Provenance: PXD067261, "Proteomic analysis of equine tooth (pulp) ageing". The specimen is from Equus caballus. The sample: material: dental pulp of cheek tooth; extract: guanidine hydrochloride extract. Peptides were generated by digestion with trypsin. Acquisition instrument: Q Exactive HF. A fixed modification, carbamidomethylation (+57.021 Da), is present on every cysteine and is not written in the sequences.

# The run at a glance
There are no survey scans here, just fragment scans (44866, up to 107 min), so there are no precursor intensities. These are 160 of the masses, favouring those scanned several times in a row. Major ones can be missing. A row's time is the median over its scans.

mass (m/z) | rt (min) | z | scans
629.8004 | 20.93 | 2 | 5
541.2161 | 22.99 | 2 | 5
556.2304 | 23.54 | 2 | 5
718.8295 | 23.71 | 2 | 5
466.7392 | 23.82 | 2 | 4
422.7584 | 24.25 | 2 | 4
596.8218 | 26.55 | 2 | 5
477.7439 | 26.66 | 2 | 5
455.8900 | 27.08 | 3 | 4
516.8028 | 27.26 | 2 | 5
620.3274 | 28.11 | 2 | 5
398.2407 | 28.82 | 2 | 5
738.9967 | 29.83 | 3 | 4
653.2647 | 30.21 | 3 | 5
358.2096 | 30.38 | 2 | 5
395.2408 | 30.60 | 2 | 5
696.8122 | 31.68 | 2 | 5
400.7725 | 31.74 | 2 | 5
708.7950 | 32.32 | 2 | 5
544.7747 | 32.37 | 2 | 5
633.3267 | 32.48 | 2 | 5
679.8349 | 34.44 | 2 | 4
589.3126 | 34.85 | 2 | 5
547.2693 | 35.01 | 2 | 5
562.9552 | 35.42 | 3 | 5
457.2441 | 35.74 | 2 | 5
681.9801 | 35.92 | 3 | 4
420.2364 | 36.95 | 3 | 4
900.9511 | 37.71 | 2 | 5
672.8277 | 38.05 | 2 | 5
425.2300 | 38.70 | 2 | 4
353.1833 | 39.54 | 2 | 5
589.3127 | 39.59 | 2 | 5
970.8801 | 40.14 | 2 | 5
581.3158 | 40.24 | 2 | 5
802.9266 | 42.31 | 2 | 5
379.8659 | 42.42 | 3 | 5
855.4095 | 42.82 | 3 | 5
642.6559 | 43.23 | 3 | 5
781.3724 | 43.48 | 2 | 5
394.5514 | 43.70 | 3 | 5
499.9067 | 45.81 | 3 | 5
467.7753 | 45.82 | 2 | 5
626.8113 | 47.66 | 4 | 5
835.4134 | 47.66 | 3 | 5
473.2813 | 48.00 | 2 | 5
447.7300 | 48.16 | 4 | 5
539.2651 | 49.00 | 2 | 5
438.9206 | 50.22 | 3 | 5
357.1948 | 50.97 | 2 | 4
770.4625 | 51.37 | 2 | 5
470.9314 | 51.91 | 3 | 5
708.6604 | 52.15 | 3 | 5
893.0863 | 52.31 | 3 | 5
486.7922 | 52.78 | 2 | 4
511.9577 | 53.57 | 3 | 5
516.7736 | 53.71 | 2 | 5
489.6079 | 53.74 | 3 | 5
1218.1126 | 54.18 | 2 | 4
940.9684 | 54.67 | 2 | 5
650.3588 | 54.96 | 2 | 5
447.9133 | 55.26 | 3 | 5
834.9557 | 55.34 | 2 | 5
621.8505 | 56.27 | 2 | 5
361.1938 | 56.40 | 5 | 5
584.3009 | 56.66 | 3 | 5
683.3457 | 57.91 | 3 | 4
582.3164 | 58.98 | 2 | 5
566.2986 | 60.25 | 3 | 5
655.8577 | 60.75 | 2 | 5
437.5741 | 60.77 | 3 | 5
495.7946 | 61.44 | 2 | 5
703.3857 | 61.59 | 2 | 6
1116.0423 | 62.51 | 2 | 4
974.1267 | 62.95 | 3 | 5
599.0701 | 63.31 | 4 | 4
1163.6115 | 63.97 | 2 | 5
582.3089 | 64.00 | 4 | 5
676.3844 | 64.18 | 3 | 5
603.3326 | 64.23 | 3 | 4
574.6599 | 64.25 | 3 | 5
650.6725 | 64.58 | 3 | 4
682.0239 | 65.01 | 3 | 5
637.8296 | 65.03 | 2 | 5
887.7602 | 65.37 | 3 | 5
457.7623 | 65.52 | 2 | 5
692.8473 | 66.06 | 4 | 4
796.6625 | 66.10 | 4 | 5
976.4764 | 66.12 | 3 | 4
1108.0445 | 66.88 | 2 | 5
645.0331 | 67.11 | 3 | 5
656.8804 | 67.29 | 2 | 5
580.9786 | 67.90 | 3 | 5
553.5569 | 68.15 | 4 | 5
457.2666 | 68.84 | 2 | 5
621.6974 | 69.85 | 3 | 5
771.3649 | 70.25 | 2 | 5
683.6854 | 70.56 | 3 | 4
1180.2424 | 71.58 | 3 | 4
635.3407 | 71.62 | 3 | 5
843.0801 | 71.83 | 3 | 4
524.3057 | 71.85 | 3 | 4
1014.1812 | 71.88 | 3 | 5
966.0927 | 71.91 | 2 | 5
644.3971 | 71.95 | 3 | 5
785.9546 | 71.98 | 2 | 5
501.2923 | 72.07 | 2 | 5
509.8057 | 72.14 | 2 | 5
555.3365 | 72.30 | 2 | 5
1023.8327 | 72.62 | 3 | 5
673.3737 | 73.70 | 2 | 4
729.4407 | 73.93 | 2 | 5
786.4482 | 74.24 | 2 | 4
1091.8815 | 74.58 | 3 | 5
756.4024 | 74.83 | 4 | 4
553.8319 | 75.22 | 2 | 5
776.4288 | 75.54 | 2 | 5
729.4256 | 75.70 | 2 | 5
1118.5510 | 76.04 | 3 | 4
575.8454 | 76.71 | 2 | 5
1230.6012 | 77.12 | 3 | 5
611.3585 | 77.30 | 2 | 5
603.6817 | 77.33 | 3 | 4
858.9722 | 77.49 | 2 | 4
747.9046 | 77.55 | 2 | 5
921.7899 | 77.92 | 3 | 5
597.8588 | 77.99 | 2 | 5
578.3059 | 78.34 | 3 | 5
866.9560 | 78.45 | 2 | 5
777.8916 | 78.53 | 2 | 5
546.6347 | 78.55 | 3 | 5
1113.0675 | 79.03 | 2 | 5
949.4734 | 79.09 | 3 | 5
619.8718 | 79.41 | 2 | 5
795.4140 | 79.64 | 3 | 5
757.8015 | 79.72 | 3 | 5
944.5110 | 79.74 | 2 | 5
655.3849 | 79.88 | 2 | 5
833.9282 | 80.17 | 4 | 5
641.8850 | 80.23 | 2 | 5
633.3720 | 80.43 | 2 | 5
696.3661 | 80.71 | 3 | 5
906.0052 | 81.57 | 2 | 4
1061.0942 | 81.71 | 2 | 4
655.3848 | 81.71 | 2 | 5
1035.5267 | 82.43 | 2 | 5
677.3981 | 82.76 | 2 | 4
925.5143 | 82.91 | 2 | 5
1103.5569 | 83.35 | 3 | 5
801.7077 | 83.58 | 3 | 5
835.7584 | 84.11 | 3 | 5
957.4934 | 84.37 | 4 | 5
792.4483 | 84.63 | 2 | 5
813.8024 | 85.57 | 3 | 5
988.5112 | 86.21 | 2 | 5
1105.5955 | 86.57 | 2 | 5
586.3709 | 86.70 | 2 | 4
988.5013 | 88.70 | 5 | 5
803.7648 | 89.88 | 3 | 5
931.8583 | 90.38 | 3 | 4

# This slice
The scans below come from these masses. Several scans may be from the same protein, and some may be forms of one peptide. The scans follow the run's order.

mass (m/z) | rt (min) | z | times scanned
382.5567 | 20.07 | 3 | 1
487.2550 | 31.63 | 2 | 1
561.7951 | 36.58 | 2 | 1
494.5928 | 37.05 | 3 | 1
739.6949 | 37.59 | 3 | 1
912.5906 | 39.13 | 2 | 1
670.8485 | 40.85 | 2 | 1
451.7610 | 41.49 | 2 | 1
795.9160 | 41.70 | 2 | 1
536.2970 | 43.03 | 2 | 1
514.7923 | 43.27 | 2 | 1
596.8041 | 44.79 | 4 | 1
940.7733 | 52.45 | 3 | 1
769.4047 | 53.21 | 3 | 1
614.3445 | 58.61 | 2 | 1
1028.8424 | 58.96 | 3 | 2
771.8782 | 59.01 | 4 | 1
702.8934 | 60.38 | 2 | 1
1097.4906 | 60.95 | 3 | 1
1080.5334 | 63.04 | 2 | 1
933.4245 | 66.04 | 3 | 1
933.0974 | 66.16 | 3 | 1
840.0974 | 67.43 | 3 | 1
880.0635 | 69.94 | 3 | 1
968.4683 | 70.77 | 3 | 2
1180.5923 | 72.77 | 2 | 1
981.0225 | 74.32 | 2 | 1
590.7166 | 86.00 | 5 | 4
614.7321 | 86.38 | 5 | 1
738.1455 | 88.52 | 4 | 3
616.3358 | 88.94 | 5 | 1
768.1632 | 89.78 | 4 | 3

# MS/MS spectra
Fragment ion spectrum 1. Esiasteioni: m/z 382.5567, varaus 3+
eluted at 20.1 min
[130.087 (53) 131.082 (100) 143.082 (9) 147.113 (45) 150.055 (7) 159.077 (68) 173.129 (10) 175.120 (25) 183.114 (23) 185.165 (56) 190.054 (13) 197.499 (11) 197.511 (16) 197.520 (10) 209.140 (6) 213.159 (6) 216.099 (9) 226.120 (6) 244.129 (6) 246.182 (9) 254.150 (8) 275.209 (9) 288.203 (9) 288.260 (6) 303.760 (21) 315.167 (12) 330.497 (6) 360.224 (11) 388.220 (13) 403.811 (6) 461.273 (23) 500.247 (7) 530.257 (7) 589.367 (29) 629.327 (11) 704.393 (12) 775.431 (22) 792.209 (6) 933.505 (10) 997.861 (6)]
Peak assignments:
* 147.113 = y1
* 246.182 = y2
* 360.224 = y3
* 461.273 = y4
* 589.367 = y5
* 704.393 = y6
* 775.431 = y7
* 388.220 = y7++
* 933.505 = y9
* 213.159 = b2
* 130.087 = y1-NH3
* 185.165 = a2
* 131.082 = internal SA-CO
* 143.082 = internal AA
* 159.077 = internal SA
* 216.099 = internal TN
* 244.129 = internal DK
* 315.167 = internal ADK
Peptide: VLSAADKTNVK
Confidence in the match: 99%
Other contenders: -

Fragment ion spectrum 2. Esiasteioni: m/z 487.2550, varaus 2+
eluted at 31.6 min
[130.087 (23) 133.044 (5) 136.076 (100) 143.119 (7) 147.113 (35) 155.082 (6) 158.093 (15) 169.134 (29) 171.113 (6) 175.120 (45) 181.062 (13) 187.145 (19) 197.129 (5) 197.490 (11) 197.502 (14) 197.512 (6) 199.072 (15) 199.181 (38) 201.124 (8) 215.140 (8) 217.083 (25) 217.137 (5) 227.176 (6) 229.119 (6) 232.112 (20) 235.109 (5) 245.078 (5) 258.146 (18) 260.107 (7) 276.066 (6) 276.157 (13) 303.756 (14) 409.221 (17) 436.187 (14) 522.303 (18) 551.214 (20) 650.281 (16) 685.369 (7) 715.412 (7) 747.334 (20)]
Peak assignments:
* 147.113 = y1
* 276.157 = y2
* 436.187 = y3
* 551.214 = y4
* 650.281 = y5
* 747.334 = y6
* 227.176 = b2
* 130.087 = y1-NH3
* 258.146 = y2-H2O
* 199.181 = a2
* 133.044 = immonium C(cam)
Peptide: LLPVDCEK
Confidence in the match: 99%
Other contenders: -

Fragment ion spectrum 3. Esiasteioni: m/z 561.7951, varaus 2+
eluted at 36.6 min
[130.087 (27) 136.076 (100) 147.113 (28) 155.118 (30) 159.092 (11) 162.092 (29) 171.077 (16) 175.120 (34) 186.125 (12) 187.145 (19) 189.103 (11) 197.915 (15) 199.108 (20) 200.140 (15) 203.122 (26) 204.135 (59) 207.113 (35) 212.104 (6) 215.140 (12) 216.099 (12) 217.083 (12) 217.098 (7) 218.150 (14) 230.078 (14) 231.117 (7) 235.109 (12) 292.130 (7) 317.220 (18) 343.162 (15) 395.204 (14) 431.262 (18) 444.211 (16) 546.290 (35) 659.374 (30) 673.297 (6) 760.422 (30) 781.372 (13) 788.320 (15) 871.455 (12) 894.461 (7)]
Peak assignments:
* 147.113 = y1
* 204.135 = y2
* 317.220 = y3
* 431.262 = y4
* 546.290 = y5
* 659.374 = y6
* 760.422 = y7
* 235.109 = b2
* 130.087 = y1-NH3
* 186.125 = y2-H2O
* 871.455 = y8-NH3
* 217.098 = b2-H2O
* 207.113 = a2
* 343.162 = internal LDN
* 444.211 = internal TLDN
Peptide: FSQTLDNIGK
Confidence in the match: 99%
Other contenders: -

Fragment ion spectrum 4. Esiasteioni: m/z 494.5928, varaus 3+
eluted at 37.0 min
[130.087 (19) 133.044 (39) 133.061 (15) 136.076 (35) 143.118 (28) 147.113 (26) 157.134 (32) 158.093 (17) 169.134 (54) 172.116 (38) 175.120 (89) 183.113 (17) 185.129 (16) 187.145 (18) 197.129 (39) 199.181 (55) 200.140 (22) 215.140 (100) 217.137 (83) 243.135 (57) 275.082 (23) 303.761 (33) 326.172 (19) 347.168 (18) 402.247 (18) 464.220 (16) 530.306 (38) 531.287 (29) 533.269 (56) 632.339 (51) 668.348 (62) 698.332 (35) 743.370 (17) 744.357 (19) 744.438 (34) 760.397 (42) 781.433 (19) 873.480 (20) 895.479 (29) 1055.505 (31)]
Peak assignments:
* 175.120 = y1
* 402.247 = y3
* 531.287 = y4
* 668.348 = y5
* 781.433 = y6
* 895.479 = y7
* 1055.505 = y8
* 243.135 = b2
* 158.093 = y1-NH3
* 215.140 = a2
* 133.044 = immonium C(cam)
Peptide: LEALCNIHENIR
Confidence in the match: 99%
Other contenders: -

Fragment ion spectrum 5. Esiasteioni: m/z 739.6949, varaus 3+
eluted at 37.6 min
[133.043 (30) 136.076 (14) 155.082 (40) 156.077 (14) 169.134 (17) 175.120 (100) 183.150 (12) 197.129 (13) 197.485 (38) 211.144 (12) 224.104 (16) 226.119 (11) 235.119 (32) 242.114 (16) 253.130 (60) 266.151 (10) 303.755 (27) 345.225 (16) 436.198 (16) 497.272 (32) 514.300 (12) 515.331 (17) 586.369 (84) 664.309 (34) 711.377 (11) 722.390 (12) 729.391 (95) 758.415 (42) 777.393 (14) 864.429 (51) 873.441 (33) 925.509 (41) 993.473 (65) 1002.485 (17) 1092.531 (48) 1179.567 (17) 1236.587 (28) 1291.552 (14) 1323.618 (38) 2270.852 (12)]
Peak assignments:
* 175.120 = y1
* 345.225 = y3
* 515.331 = y5
* 586.369 = y6
* 758.415 = y8
* 873.441 = y9
* 1002.485 = y10
* 1291.552 = y12
* 729.391 = b8
* 925.509 = b10
* 711.377 = b8-H2O
* 226.119 = internal GAP
* 133.043 = immonium C(cam)
Peptide: KGVSQTGAPVCEEDGDAGLGIR via the M+1 peak
Confidence in the match: 90%
Other contenders: -

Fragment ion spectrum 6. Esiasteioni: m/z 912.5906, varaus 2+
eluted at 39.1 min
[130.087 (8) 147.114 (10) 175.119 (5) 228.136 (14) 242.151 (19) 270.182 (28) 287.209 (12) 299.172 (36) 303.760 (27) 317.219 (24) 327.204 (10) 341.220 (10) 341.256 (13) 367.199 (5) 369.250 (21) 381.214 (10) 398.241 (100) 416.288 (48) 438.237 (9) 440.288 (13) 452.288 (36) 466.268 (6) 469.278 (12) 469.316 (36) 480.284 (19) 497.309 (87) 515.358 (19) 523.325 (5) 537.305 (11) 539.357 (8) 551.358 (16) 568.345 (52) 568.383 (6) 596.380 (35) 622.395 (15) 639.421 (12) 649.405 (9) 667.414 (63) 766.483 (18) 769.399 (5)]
Peak assignments: none made
Peptide: unassigned

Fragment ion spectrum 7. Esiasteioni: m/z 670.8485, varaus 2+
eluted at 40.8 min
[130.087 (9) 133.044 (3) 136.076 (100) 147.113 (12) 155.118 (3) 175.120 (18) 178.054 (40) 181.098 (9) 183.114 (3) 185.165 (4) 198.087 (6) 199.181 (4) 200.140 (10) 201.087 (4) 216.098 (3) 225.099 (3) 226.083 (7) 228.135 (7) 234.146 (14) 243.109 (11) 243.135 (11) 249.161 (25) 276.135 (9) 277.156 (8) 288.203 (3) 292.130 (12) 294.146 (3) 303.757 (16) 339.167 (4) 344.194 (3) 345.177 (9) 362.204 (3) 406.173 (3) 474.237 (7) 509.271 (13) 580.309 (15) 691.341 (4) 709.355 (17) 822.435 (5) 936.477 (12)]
Peak assignments:
* 147.113 = y1
* 234.146 = y2
* 362.204 = y3
* 509.271 = y4
* 580.309 = y5
* 709.355 = y6
* 822.435 = y7
* 936.477 = y8
* 277.156 = b2
* 130.087 = y1-NH3
* 344.194 = y3-H2O
* 345.177 = y3-NH3
* 691.341 = y6-H2O
* 249.161 = a2
* 198.087 = internal QS-H2O
* 200.140 = internal NI-CO
* 201.087 = internal EA
* 216.098 = internal QS
* 228.135 = internal NI
* 243.109 = internal QN
* 243.135 = internal IE
* 276.135 = internal FQ
* 292.130 = internal YQ
* 406.173 = internal YQN
* 136.076 = immonium Y
Peptide: IYQNIEAFQSK
Confidence in the match: 99%
Other contenders: -

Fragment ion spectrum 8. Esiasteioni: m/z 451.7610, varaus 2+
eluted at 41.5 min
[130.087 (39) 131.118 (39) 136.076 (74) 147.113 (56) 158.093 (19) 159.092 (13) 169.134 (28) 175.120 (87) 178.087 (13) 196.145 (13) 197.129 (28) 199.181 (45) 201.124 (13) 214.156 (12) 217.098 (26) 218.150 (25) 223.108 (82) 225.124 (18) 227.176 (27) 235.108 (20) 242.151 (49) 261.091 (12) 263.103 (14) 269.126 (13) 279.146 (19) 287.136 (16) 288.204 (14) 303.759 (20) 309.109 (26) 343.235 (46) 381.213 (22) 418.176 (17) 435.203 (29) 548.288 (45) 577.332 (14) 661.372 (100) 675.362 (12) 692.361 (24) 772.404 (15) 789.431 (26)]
Peak assignments:
* 175.120 = y1
* 435.203 = y3
* 548.288 = y4
* 661.372 = y5
* 789.431 = y6
* 242.151 = b2
* 158.093 = y1-NH3
* 287.136 = y2-NH3
* 418.176 = y3-NH3
* 772.404 = y6-NH3
* 225.124 = b2-NH3
* 214.156 = a2
Peptide: IQLIMER
Confidence in the match: 98%
Other contenders: -

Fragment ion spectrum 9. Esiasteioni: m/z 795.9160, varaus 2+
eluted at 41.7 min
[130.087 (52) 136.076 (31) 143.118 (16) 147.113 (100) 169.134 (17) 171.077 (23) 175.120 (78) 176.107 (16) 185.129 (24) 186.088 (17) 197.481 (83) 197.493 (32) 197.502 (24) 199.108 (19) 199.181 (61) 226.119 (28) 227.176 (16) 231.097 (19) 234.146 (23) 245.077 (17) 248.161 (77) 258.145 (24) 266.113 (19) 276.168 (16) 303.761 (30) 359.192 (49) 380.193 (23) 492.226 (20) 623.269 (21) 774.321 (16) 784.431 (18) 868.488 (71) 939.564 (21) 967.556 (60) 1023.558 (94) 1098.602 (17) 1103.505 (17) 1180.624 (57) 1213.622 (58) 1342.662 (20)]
Peak assignments:
* 147.113 = y1
* 248.161 = y2
* 492.226 = y4
* 623.269 = y5
* 227.176 = b2
* 868.488 = b8
* 967.556 = b9
* 1098.602 = b10
* 1213.622 = b11
* 1342.662 = b12
* 130.087 = y1-NH3
* 359.192 = y3-H2O
* 199.181 = a2
* 939.564 = a9
* 185.129 = internal LA
* 231.097 = internal ET
* 245.077 = internal DE
Peptide: LIRDEGLAVMDETK via the M+1 peak
Confidence in the match: 99%
Other contenders: -

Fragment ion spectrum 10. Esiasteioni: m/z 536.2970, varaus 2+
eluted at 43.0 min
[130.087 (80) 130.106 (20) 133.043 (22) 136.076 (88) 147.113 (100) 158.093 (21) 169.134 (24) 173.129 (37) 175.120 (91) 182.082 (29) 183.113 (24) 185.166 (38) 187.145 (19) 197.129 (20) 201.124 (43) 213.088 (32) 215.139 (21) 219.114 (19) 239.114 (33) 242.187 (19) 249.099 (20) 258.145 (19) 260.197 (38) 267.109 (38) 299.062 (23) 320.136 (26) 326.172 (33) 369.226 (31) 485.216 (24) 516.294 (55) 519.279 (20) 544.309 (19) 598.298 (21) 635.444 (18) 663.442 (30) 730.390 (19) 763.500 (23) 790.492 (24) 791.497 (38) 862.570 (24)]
Peak assignments:
* 147.113 = y1
* 260.197 = y2
* 267.109 = b2
* 485.216 = b4
* 598.298 = b5
* 130.087 = y1-NH3
* 242.187 = y2-H2O
* 249.099 = b2-H2O
* 320.136 = b3-H2O
* 239.114 = a2
Peptide: HEAFLVDLK
Confidence in the match: 99%
Other contenders: -

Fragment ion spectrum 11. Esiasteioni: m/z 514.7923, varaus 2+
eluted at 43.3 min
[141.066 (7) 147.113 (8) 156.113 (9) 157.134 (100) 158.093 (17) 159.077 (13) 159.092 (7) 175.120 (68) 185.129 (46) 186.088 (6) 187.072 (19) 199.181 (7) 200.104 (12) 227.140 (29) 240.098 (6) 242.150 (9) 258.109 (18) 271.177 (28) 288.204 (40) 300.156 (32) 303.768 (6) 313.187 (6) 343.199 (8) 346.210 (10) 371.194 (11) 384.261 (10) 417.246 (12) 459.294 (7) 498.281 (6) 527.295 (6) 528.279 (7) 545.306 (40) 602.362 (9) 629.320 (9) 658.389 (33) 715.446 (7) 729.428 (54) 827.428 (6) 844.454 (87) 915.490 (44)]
Peak assignments:
* 175.120 = y1
* 288.204 = y2
* 417.246 = y3
* 545.306 = y4
* 658.389 = y5
* 729.428 = y6
* 844.454 = y7
* 915.490 = y8
* 185.129 = b2
* 300.156 = b3
* 371.194 = b4
* 158.093 = y1-NH3
* 271.177 = y2-NH3
* 527.295 = y4-H2O
* 528.279 = y4-NH3
* 827.428 = y7-NH3
* 157.134 = a2
* 343.199 = a4
* 159.077 = internal AD-CO
* 187.072 = internal AD
* 240.098 = internal QE-H2O
* 242.150 = internal LQ
* 258.109 = internal QE
* 313.187 = internal ALQ
Peptide: LADALQELR
Confidence in the match: 99%
Other contenders: -

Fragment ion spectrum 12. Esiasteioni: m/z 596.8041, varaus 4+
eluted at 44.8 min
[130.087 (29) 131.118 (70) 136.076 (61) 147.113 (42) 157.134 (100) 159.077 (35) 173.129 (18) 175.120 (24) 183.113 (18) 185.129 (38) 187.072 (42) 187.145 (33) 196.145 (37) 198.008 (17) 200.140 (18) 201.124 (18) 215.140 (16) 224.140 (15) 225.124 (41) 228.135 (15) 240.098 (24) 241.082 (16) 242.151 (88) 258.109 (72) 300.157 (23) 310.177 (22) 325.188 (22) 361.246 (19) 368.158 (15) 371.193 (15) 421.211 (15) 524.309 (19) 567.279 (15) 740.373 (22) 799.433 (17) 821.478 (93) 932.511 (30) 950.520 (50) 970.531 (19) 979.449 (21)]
Against scan 11, this peptide measures about 1355.62 Da heavier. Shared peaks include scan 11's b2, b3 and b4.
Peak assignments:
* 147.113 = y1
* 310.177 = y2
* 567.279 = y4
* 185.129 = b2
* 300.157 = b3
* 371.193 = b4
* 130.087 = y1-NH3
* 421.211 = y3-NH3
* 157.134 = a2
* 258.109 = internal ADA
* 136.076 = immonium Y
Peptide: LADALQELRAQHEDQVEQYK
Confidence in the match: 90%
Other contenders: -

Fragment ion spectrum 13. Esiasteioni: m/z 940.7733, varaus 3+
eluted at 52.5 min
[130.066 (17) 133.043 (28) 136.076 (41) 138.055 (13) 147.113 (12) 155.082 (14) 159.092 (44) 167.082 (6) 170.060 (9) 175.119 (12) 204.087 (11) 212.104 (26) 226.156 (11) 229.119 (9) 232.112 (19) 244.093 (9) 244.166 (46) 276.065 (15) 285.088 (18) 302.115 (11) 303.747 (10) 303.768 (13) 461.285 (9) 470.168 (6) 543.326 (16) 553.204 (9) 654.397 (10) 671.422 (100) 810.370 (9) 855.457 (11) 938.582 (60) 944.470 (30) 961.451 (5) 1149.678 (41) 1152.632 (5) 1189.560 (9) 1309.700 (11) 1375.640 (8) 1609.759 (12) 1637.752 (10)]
Peak assignments:
* 147.113 = y1
* 461.285 = y4
* 671.422 = y6
* 938.582 = y9
* 1149.678 = y11
* 1309.700 = y12
* 302.115 = b2
* 654.397 = y6-NH3
* 470.168 = b4-NH3
* 155.082 = internal PG
* 212.104 = internal PN
* 244.093 = internal DGA
* 276.065 = internal CD
* 133.043 = immonium C(cam)
* 136.076 = immonium Y
* 159.092 = immonium W
Peptide: WDGQTAICDDGAGYCPNPGIPLGTRK via the M+1 peak
Confidence in the match: 90%
Other contenders: -

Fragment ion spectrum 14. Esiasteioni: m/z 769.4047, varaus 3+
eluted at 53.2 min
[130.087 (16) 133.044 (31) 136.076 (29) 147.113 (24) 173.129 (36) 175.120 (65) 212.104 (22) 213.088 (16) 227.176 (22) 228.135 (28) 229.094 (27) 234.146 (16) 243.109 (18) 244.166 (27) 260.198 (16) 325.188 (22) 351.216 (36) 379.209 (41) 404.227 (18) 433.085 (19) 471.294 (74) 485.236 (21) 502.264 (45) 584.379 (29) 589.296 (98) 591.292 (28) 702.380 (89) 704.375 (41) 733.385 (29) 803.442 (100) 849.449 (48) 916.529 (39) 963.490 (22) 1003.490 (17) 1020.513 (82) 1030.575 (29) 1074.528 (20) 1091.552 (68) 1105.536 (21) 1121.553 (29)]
Peak assignments:
* 175.120 = y1
* 502.264 = y4
* 589.296 = y5
* 702.380 = y6
* 849.449 = y7
* 963.490 = y8
* 1020.513 = y9
* 1091.552 = y10
* 379.209 = b4
* 591.292 = b6
* 704.375 = b7
* 803.442 = b8
* 916.529 = b9
* 1030.575 = b10
* 485.236 = y4-NH3
* 1003.490 = y9-NH3
* 1074.528 = y10-NH3
* 351.216 = a4
* 213.088 = internal PD
* 228.135 = internal IN
* 229.094 = internal NN
* 243.109 = internal AGN
Peptide: IAGHPDIVINNAAGNFISPTER
Confidence in the match: 99%
Other contenders: -

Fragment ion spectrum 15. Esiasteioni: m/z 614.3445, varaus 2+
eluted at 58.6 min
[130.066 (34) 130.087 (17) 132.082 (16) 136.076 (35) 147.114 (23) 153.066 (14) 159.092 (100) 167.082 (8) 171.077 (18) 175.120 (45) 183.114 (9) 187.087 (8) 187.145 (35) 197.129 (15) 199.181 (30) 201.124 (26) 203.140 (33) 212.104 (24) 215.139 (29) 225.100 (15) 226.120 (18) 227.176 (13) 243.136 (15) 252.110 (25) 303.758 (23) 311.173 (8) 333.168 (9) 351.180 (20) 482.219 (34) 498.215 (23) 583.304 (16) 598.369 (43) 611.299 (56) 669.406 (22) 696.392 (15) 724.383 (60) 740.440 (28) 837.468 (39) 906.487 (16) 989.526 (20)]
Peak assignments:
* 203.140 = y2
* 227.176 = b2
* 611.299 = b5
* 724.383 = b6
* 837.468 = b7
* 906.487 = b8-H2O
* 199.181 = a2
* 583.304 = a5
* 696.392 = a6
* 498.215 = internal LSHC
Peptide: LLSHCLLSTLA
Confidence in the match: 99%
Other contenders: -

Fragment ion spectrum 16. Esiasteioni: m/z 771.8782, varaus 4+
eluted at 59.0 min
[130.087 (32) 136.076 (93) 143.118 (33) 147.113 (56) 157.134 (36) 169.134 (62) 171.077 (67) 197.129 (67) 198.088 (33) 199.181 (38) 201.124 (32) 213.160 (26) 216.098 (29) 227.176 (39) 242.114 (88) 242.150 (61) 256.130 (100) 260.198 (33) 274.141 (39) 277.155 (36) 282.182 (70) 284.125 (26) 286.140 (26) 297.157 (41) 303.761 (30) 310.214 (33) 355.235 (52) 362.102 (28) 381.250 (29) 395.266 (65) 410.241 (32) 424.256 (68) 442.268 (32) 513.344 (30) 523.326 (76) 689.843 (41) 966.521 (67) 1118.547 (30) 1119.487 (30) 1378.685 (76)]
Peak assignments:
* 147.113 = y1
* 260.198 = y2
* 966.521 = y8
* 1378.685 = y12
* 689.843 = y12++
* 274.141 = b3
* 130.087 = y1-NH3
* 256.130 = b3-H2O
* 284.125 = internal PGE
* 310.214 = internal PVL
* 362.102 = internal DDM
* 424.256 = internal NPVL
* 136.076 = immonium Y
Peptide: SSVVDDMVQSNPVLYAPGEEPNHCVVIK via the M+1 peak
Confidence in the match: 55%
Other contenders: -

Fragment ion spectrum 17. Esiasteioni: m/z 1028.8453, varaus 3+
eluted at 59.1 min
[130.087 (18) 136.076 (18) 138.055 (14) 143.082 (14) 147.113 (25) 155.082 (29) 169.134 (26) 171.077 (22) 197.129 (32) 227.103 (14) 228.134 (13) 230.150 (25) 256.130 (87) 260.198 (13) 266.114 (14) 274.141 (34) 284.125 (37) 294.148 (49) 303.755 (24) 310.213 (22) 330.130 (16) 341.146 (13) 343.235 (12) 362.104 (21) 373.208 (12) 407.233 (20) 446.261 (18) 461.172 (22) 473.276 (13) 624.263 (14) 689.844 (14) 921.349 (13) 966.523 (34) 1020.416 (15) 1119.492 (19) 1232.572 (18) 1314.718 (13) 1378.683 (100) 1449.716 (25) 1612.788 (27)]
Peak assignments:
* 147.113 = y1
* 260.198 = y2
* 966.523 = y8
* 1378.683 = y12
* 689.844 = y12++
* 1449.716 = y13
* 1612.788 = y14
* 274.141 = b3
* 373.208 = b4
* 130.087 = y1-NH3
* 256.130 = b3-H2O
* 155.082 = internal PG
* 169.134 = internal PV-CO
* 197.129 = internal PV
* 227.103 = internal EP
* 228.134 = internal VQ
* 266.114 = internal PGE-H2O
* 284.125 = internal PGE
* 310.213 = internal PVL
* 330.130 = internal VDD
* 341.146 = internal EPN
* 362.104 = internal DDM
* 461.172 = internal VDDM
* 473.276 = internal PVLY
* 624.263 = internal PGEEPN
* 136.076 = immonium Y
Peptide: SSVVDDMVQSNPVLYAPGEEPNHCVVIK via the M+1 peak
Confidence in the match: 85%
Other contenders: -

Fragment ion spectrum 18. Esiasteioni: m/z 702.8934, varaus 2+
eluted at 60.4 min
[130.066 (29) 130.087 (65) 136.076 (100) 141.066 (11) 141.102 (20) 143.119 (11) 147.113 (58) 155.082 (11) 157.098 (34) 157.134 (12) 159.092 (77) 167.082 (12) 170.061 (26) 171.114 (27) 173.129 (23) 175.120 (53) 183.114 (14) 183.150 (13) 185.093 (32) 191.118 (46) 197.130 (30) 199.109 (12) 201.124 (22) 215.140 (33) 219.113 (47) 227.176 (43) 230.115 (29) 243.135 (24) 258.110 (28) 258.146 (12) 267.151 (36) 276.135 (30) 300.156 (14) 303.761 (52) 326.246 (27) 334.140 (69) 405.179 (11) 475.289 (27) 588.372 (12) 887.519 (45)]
Peak assignments:
* 147.113 = y1
* 475.289 = y4
* 588.372 = y5
* 887.519 = y8
* 219.113 = b2
* 334.140 = b3
* 405.179 = b4
* 130.087 = y1-NH3
* 191.118 = a2
* 258.110 = internal ADA
* 300.156 = internal DAL
Peptide: FADALGLELTQVK
Confidence in the match: 99%
Other contenders: -

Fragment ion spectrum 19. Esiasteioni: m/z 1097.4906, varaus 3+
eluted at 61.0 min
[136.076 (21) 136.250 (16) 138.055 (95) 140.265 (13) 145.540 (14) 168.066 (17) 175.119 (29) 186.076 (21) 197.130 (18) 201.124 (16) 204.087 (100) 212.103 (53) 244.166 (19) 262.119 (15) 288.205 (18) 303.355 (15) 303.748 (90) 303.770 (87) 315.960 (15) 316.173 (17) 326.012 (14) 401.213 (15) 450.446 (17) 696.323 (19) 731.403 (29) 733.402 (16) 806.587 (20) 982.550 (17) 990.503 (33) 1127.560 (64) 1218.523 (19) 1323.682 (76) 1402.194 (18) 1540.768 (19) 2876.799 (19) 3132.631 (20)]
Peak assignments:
* 175.119 = y1
* 288.205 = y2
* 731.403 = y6
* 990.503 = y8
* 1127.560 = y9
* 1323.682 = y11
* 212.103 = b3-H2O
Peptide: ASAFNNWCENAEEN[+0.9840]LSEPVHCVSLNEIR
Confidence in the match: 15%
Other contenders: ASAFN[+0.9840]NWCENAEENLSEPVHCVSLNEIR [15%]; ASAFNN[+0.9840]WCENAEENLSEPVHCVSLNEIR [15%]; ASAFNNWCEN[+0.9840]AEENLSEPVHCVSLNEIR [10%]

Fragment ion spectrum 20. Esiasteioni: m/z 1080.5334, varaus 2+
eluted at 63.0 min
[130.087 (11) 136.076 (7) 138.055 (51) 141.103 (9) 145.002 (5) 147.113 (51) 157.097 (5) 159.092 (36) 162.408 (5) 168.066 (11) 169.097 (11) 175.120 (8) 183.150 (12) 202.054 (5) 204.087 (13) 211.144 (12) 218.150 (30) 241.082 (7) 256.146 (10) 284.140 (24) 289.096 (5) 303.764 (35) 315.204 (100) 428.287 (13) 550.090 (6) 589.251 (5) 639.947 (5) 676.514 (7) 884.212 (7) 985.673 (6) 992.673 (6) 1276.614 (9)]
Peak assignments:
* 147.113 = y1
* 218.150 = y2
* 315.204 = y3
* 428.287 = y4
* 211.144 = b2
* 130.087 = y1-NH3
* 183.150 = a2
* 141.103 = internal PA-CO
* 169.097 = internal PA
* 256.146 = internal PW-CO
* 284.140 = internal PW
* 289.096 = internal CQ
* 159.092 = immonium W
Peptide: LPWSTTCQQQMEELLPAK
Confidence in the match: 90%
Other contenders: -

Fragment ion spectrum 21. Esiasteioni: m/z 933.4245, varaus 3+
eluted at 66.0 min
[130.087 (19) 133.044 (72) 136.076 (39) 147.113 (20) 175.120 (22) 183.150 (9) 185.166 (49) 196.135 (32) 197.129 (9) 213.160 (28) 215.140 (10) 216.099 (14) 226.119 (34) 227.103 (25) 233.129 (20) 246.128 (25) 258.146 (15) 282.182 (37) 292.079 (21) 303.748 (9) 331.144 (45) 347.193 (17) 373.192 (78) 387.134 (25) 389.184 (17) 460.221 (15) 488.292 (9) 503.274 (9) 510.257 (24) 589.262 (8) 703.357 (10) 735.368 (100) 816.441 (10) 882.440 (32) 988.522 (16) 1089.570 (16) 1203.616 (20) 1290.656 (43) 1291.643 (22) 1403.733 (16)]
Peak assignments:
* 147.113 = y1
* 347.193 = y3
* 510.257 = y4
* 735.368 = y6
* 882.440 = y7
* 213.160 = b2
* 373.192 = b3
* 130.087 = y1-NH3
* 258.146 = y2-H2O
* 185.166 = a2
* 216.099 = internal TN
* 226.119 = internal PQ
* 227.103 = internal PE
* 387.134 = internal PEC
* 389.184 = internal PQY
* 460.221 = internal PQYA
* 589.262 = internal PQYAE
* 133.044 = immonium C(cam)
* 136.076 = immonium Y
Peptide: IVCLPECFN[+0.9840]SPYGTNYFPQYAEK
Confidence in the match: 50%
Other contenders: IVCLPECFNSPYGTN[+0.9840]YFPQYAEK [35%]

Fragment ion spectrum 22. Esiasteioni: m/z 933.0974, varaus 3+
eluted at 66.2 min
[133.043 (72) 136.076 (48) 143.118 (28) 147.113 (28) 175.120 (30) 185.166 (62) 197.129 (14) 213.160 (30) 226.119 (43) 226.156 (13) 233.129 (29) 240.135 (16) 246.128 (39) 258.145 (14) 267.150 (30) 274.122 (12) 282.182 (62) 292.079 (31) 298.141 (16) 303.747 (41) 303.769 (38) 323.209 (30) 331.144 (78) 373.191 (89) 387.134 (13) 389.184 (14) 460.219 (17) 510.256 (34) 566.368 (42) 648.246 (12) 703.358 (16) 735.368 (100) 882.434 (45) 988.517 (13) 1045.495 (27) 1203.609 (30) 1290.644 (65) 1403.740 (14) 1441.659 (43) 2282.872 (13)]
Peak assignments:
* 147.113 = y1
* 510.256 = y4
* 735.368 = y6
* 882.434 = y7
* 1045.495 = y8
* 213.160 = b2
* 373.191 = b3
* 258.145 = y2-H2O
* 185.166 = a2
* 387.134 = internal PEC
* 389.184 = internal PQY
* 460.219 = internal PQYA
* 648.246 = internal PECFN
* 133.043 = immonium C(cam)
* 136.076 = immonium Y
Peptide: IVCLPECFNSPYGTNYFPQYAEK
Confidence in the match: 90%
Other contenders: -

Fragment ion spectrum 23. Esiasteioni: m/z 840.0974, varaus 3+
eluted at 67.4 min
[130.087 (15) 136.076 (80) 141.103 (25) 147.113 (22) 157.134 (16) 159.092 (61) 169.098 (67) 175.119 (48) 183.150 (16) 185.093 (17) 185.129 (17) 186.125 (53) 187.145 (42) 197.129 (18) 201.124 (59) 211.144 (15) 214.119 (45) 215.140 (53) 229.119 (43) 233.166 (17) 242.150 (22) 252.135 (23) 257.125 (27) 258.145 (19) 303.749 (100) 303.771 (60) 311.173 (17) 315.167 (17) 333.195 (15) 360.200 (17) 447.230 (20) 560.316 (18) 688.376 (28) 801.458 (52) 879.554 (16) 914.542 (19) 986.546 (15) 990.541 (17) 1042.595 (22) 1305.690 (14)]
Peak assignments:
* 175.119 = y1
* 360.200 = y3
* 447.230 = y4
* 560.316 = y5
* 688.376 = y6
* 801.458 = y7
* 914.542 = y8
* 1042.595 = y9
Peptide: EEGGCSLASTPATTLQLLQLSGQR via the M+1 peak
Confidence in the match: 90%
Other contenders: -

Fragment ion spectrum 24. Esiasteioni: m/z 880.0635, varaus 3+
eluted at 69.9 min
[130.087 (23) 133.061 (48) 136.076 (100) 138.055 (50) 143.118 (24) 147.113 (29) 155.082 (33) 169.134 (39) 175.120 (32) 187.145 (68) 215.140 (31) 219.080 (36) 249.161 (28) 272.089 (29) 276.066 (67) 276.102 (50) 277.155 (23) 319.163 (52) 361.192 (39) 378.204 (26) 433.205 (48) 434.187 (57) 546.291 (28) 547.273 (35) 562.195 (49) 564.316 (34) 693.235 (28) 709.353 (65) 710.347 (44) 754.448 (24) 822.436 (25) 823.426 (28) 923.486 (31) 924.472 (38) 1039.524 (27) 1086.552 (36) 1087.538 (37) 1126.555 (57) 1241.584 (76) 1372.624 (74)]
Peak assignments: none made
Peptide: no reliable match

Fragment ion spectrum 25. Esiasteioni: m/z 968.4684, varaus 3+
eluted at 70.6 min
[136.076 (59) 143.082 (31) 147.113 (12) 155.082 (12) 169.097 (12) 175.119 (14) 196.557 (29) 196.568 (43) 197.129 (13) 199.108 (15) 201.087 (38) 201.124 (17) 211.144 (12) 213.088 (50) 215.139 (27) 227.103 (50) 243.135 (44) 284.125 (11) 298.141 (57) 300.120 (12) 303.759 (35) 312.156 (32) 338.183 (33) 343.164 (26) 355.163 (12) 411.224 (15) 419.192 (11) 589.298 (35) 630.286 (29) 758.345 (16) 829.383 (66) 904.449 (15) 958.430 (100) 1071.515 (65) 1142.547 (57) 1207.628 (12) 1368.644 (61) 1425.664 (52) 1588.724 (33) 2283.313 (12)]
Peak assignments:
* 175.119 = y1
* 338.183 = y2
* 630.286 = y4
* 758.345 = y5
* 829.383 = y6
* 958.430 = y7
* 1071.515 = y8
* 1142.547 = y9
* 1368.644 = y11
* 1425.664 = y12
* 1588.724 = y13
* 143.082 = b2
* 343.164 = b4
* 589.298 = b6
* 904.449 = b9
* 155.082 = internal GP
* 199.108 = internal PE-CO
* 201.087 = internal AE
* 213.088 = internal PD
* 215.139 = internal IE-CO
* 227.103 = internal PE
* 243.135 = internal IE
* 284.125 = internal GPE
* 298.141 = internal PEA
* 300.120 = internal SPD
* 312.156 = internal PDV
* 355.163 = internal GPEA
* 411.224 = internal PDVV
* 419.192 = internal AAEF
* 136.076 = immonium Y
Peptide: AAAEFVVESPDVVYGPEAIEAQYEYR via the M+1 peak
Confidence in the match: 99%
Other contenders: -

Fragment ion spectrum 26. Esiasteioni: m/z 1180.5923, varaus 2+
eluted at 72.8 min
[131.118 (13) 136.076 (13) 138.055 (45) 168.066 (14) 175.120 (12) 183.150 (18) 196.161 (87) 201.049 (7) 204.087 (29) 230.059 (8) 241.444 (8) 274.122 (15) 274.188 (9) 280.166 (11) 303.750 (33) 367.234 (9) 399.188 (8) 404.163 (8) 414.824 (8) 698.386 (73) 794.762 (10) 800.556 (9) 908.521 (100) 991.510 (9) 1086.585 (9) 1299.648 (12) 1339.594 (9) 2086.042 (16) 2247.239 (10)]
Peak assignments: none made
Peptide: no confident match

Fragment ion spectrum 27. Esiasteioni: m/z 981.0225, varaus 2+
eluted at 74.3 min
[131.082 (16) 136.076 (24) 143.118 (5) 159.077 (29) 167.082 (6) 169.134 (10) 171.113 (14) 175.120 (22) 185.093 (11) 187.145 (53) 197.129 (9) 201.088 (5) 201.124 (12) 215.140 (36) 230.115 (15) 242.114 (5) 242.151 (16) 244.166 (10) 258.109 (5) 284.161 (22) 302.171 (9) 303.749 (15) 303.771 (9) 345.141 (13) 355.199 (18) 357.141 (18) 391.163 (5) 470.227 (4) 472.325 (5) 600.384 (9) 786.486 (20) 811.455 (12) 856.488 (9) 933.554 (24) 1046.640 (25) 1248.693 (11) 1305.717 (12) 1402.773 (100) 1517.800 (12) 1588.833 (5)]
Peak assignments:
* 175.120 = y1
* 472.325 = y4
* 600.384 = y5
* 786.486 = y7
* 933.554 = y8
* 1046.640 = y9
* 1248.693 = y11
* 1305.717 = y12
* 1402.773 = y13
* 1517.800 = y14
* 1588.833 = y15
* 215.140 = b2
* 302.171 = b3
* 197.129 = b2-H2O
* 284.161 = b3-H2O
* 355.199 = b4-H2O
* 187.145 = a2
* 131.082 = internal SA-CO
* 159.077 = internal SA
* 201.124 = internal LS
* 230.115 = internal SAA
* 242.114 = internal PGS
* 258.109 = internal AAD
* 345.141 = internal SAAD
* 357.141 = internal DPGS
* 470.227 = internal PGSDL
Peptide: TLSAADPGSDLFSVQALLR
Confidence in the match: 99%
Other contenders: -

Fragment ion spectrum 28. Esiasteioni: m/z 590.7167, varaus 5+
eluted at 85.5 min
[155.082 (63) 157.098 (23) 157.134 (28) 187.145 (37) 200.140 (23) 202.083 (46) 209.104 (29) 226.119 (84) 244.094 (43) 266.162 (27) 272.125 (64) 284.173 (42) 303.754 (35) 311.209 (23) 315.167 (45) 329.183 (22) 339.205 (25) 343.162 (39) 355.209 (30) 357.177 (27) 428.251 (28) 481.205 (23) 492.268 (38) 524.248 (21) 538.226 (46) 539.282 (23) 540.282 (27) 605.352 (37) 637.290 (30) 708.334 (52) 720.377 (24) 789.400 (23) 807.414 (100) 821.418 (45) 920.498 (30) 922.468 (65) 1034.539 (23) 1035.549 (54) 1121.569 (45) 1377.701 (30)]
Peak assignments:
* 284.173 = y2
* 355.209 = y3
* 492.268 = y4
* 605.352 = y5
* 720.377 = y6
* 807.414 = y7
* 920.498 = y8
* 1034.539 = y9
* 1121.569 = y10
* 157.098 = b2
* 272.125 = b3
* 343.162 = b4
* 1377.701 = b14
* 266.162 = y2-H2O
* 789.400 = y7-H2O
* 539.282 = b6-H2O
* 315.167 = a4
* 226.119 = internal PGA
* 244.094 = internal GDA
* 329.183 = internal GALS
* 339.205 = internal LPGA
* 357.177 = internal GDAL
* 428.251 = internal LSNL
* 481.205 = internal HLDD
* 540.282 = internal PGALSN
Peptide: VGDALTLAVGHLDDLPGALSNLSDLHAHK
Confidence in the match: 90%
Other contenders: -

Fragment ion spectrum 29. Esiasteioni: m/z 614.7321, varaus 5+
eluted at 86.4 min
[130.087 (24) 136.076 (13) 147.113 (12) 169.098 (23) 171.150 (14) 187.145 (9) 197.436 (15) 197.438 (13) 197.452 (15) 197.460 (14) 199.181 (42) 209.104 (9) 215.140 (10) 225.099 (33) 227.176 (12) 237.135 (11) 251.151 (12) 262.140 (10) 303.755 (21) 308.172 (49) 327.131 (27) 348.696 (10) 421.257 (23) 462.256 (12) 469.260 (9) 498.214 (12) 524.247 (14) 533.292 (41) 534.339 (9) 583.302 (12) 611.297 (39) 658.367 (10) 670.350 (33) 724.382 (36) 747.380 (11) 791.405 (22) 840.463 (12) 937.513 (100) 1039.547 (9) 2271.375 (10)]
Against scan 15, the neutral mass is about 1841.95 Da heavier. The peaks in common include that scan's b2, b5 and b6.
Peak assignments:
* 147.113 = y1
* 262.140 = y2
* 462.256 = y4
* 533.292 = y5
* 670.350 = y6
* 840.463 = y8
* 937.513 = y9
* 469.260 = y9++
* 227.176 = b2
* 611.297 = b5
* 724.382 = b6
* 130.087 = y1-NH3
* 747.380 = y14-H2O++
* 199.181 = a2
* 583.302 = a5
* 169.098 = internal PA
* 187.145 = internal TL-CO
* 209.104 = internal HA
* 215.140 = internal TL
* 225.099 = internal SH
* 237.135 = internal VH
* 251.151 = internal HL
* 308.172 = internal AVH
* 327.131 = internal PND
* 421.257 = internal LAVH
* 498.214 = internal LSHC
Peptide: LLSHCLLSTLAVHLPNDFTPAVHASLDK
Confidence in the match: 90%
Other contenders: -

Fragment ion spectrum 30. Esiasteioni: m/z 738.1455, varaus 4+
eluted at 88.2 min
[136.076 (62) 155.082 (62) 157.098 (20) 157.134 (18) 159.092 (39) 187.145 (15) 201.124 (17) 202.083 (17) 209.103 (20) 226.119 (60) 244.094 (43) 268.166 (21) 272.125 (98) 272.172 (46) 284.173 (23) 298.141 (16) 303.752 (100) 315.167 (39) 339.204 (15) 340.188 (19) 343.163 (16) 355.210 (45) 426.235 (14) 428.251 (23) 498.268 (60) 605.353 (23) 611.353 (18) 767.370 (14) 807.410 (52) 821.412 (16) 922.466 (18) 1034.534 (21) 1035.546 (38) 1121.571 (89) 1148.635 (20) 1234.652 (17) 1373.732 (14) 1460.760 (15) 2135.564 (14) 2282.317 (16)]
Same neutral mass as scan 28, at another charge, but 3 min later. Shared peaks include scan 28's b3, b4, y2, y3, y5, y7, y9 and y10.
Peak assignments:
* 284.173 = y2
* 355.210 = y3
* 605.353 = y5
* 807.410 = y7
* 1034.534 = y9
* 1121.571 = y10
* 1234.652 = y11
* 157.098 = b2
* 272.125 = b3
* 343.163 = b4
* 315.167 = a4
* 226.119 = internal PGA
* 244.094 = internal GDA
* 268.166 = internal LPG
* 339.204 = internal LPGA
* 426.235 = internal PGALS
* 428.251 = internal LSNL
Peptide: VGDALTLAVGHLDDLPGALSNLSDLHAHK
Confidence in the match: 90%
Other contenders: -

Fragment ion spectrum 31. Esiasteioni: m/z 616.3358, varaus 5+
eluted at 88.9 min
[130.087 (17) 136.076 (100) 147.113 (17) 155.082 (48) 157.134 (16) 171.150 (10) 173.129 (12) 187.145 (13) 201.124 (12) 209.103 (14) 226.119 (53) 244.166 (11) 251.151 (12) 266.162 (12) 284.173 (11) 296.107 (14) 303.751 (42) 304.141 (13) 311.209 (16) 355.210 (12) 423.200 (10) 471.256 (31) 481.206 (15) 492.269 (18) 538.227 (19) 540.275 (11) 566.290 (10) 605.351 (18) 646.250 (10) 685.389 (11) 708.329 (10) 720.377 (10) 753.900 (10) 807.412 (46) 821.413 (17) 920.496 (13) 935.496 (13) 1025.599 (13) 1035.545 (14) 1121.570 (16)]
Relative to scan 30, this peptide measures about 128.09 Da heavier. Recurring here: scan 30's y2, y3, y5, y7 and y10. Shifted by that mass: scan 30's b4 to 471.256 (b5 here).
Peak assignments:
* 147.113 = y1
* 284.173 = y2
* 355.210 = y3
* 492.269 = y4
* 605.351 = y5
* 720.377 = y6
* 807.412 = y7
* 920.496 = y8
* 1121.570 = y10
* 471.256 = b5
* 685.389 = b7
* 1025.599 = b11
* 130.087 = y1-NH3
* 266.162 = y2-H2O
* 226.119 = internal PGA
* 423.200 = internal GHLD
* 481.206 = internal HLDD
* 540.275 = internal PGALSN
Peptide: KVGDALTLAVGHLDDLPGALSNLSDLHAHK
Confidence in the match: 90%
Other contenders: -

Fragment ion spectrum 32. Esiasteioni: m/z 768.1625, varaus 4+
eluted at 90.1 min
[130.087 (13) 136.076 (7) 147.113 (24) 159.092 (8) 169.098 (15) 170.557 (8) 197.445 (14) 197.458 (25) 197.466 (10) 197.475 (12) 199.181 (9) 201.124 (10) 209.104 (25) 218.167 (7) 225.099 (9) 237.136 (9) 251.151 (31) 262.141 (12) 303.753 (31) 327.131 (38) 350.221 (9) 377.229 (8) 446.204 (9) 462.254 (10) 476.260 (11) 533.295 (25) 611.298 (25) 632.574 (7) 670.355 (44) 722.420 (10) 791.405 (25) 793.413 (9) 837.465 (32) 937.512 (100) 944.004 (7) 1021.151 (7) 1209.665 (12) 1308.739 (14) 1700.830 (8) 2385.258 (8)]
The same neutral mass as scan 29, at another charge, but 4 min later. Shared peaks include scan 29's b5, y1, y2, y4, y5, y6 and y9.
Peak assignments:
* 147.113 = y1
* 262.141 = y2
* 462.254 = y4
* 533.295 = y5
* 670.355 = y6
* 937.512 = y9
* 611.298 = b5
* 837.465 = b7
* 1209.665 = b11
* 1308.739 = b12
* 130.087 = y1-NH3
* 199.181 = a2
* 169.098 = internal PA
* 201.124 = internal LS
* 209.104 = internal HA
* 225.099 = internal SH
* 237.136 = internal VH
* 251.151 = internal HL
* 327.131 = internal PND
* 350.221 = internal VHL
* 476.260 = internal PAVHA
Peptide: LLSHCLLSTLAVHLPNDFTPAVHASLDK
Confidence in the match: 90%
Other contenders: -

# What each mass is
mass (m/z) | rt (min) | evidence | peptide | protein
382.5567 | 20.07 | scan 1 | VLSAADKTNVK | HBA (or a close relative)
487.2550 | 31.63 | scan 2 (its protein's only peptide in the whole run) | LLPVDCEK | LEMD2 (rests on one peptide)
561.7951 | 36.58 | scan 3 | FSQTLDNIGK | GBE1
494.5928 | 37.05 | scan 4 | LEALCNIHENIR | COPA
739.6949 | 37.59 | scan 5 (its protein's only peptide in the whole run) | KGVSQTGAPVCEEDGDAGLGIR via the M+1 peak | TP53BP1 (rests on one peptide)
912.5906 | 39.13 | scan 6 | unassigned | -
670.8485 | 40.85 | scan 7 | IYQNIEAFQSK | DECR1
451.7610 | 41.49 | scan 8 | IQLIMER | SPTA1
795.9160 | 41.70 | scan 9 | LIRDEGLAVMDETK via the M+1 peak | ASPH
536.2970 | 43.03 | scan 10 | HEAFLVDLK | SPTA1
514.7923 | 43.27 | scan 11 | LADALQELR | LMNA
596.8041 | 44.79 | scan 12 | LADALQELRAQHEDQVEQYK | LMNA
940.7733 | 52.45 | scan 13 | WDGQTAICDDGAGYCPNPGIPLGTRK via the M+1 peak | CFB
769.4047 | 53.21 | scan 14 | IAGHPDIVINNAAGNFISPTER | DECR1
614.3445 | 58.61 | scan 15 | LLSHCLLSTLA | HBA (or a close relative)
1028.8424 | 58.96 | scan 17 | SSVVDDMVQSNPVLYAPGEEPNHCVVIK via the M+1 peak | ISYNA1
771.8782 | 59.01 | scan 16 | SSVVDDMVQSNPVLYAPGEEPNHCVVIK via the M+1 peak (uncertain) | ISYNA1, if the peptide is right
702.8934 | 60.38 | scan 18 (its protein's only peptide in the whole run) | FADALGLELTQVK | PPP1R3D (rests on one peptide)
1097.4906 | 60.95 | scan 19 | ASAFNNWCENAEEN[+0.9840]LSEPVHCVSLNEIR (only a guess) | SPTA1, if the peptide is right
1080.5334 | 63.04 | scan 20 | LPWSTTCQQQMEELLPAK | CFB
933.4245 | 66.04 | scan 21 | IVCLPECFN[+0.9840]SPYGTNYFPQYAEK (uncertain) | NIT2
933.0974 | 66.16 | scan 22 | IVCLPECFNSPYGTNYFPQYAEK | NIT2
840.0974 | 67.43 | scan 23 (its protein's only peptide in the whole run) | EEGGCSLASTPATTLQLLQLSGQR via the M+1 peak | TP53BP1 (rests on one peptide)
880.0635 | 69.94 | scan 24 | unassigned | -
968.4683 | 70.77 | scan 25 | AAAEFVVESPDVVYGPEAIEAQYEYR via the M+1 peak | ISYNA1
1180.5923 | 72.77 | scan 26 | unassigned | -
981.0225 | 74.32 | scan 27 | TLSAADPGSDLFSVQALLR | SPTA1
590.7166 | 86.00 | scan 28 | VGDALTLAVGHLDDLPGALSNLSDLHAHK | HBA (or a close relative)
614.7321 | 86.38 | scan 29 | LLSHCLLSTLAVHLPNDFTPAVHASLDK | HBA (or a close relative)
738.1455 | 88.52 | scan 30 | VGDALTLAVGHLDDLPGALSNLSDLHAHK | HBA (or a close relative)
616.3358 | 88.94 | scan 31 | KVGDALTLAVGHLDDLPGALSNLSDLHAHK | HBA (or a close relative)
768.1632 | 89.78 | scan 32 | LLSHCLLSTLAVHLPNDFTPAVHASLDK | HBA (or a close relative)

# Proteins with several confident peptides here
- Scans 1, 15, 28, 29, 30, 31 and 32: 5 peptides of Hemoglobin subunit alpha (HBA, P01958). These scans cover residues 2-12, 62-91 and 101-128 of its 142 residues.
- Scans 5 and 23: 2 peptides of TP53-binding protein 1 (TP53BP1, F6UBL0). These scans cover residues 329-352 and 1376-1397 of its 1983 residues.
- Scans 7 and 14: 2 peptides of 2,4-dienoyl-CoA reductase [(3E)-enoyl-CoA-producing], mitochondrial (DECR1, F6YPT0). These scans cover residues 28-38 and 130-151 of its 331 residues.
- Scans 8, 10 and 27: 3 peptides of Spectrin alpha, erythrocytic 1 (SPTA1, F6ZK25). These scans cover residues 840-846, 932-940 and 1196-1214 of its 2320 residues. Scan 19 may belong here too.
- Scans 11 and 12: 2 peptides of Prelamin-A/C (LMNA, A0A9L0R6R8). These scans cover residues 241-260 of its 675 residues.
- Scans 13 and 20: 2 peptides of Complement factor B (CFB, A0A3Q2IDD2). These scans cover residues 151-176 and 609-626 of its 768 residues.
- Scans 17 and 25: 2 peptides of Inositol-3-phosphate synthase 1 (ISYNA1, H9H004). These scans cover residues 39-64 and 393-420 of its 593 residues. Scan 16 may belong here too.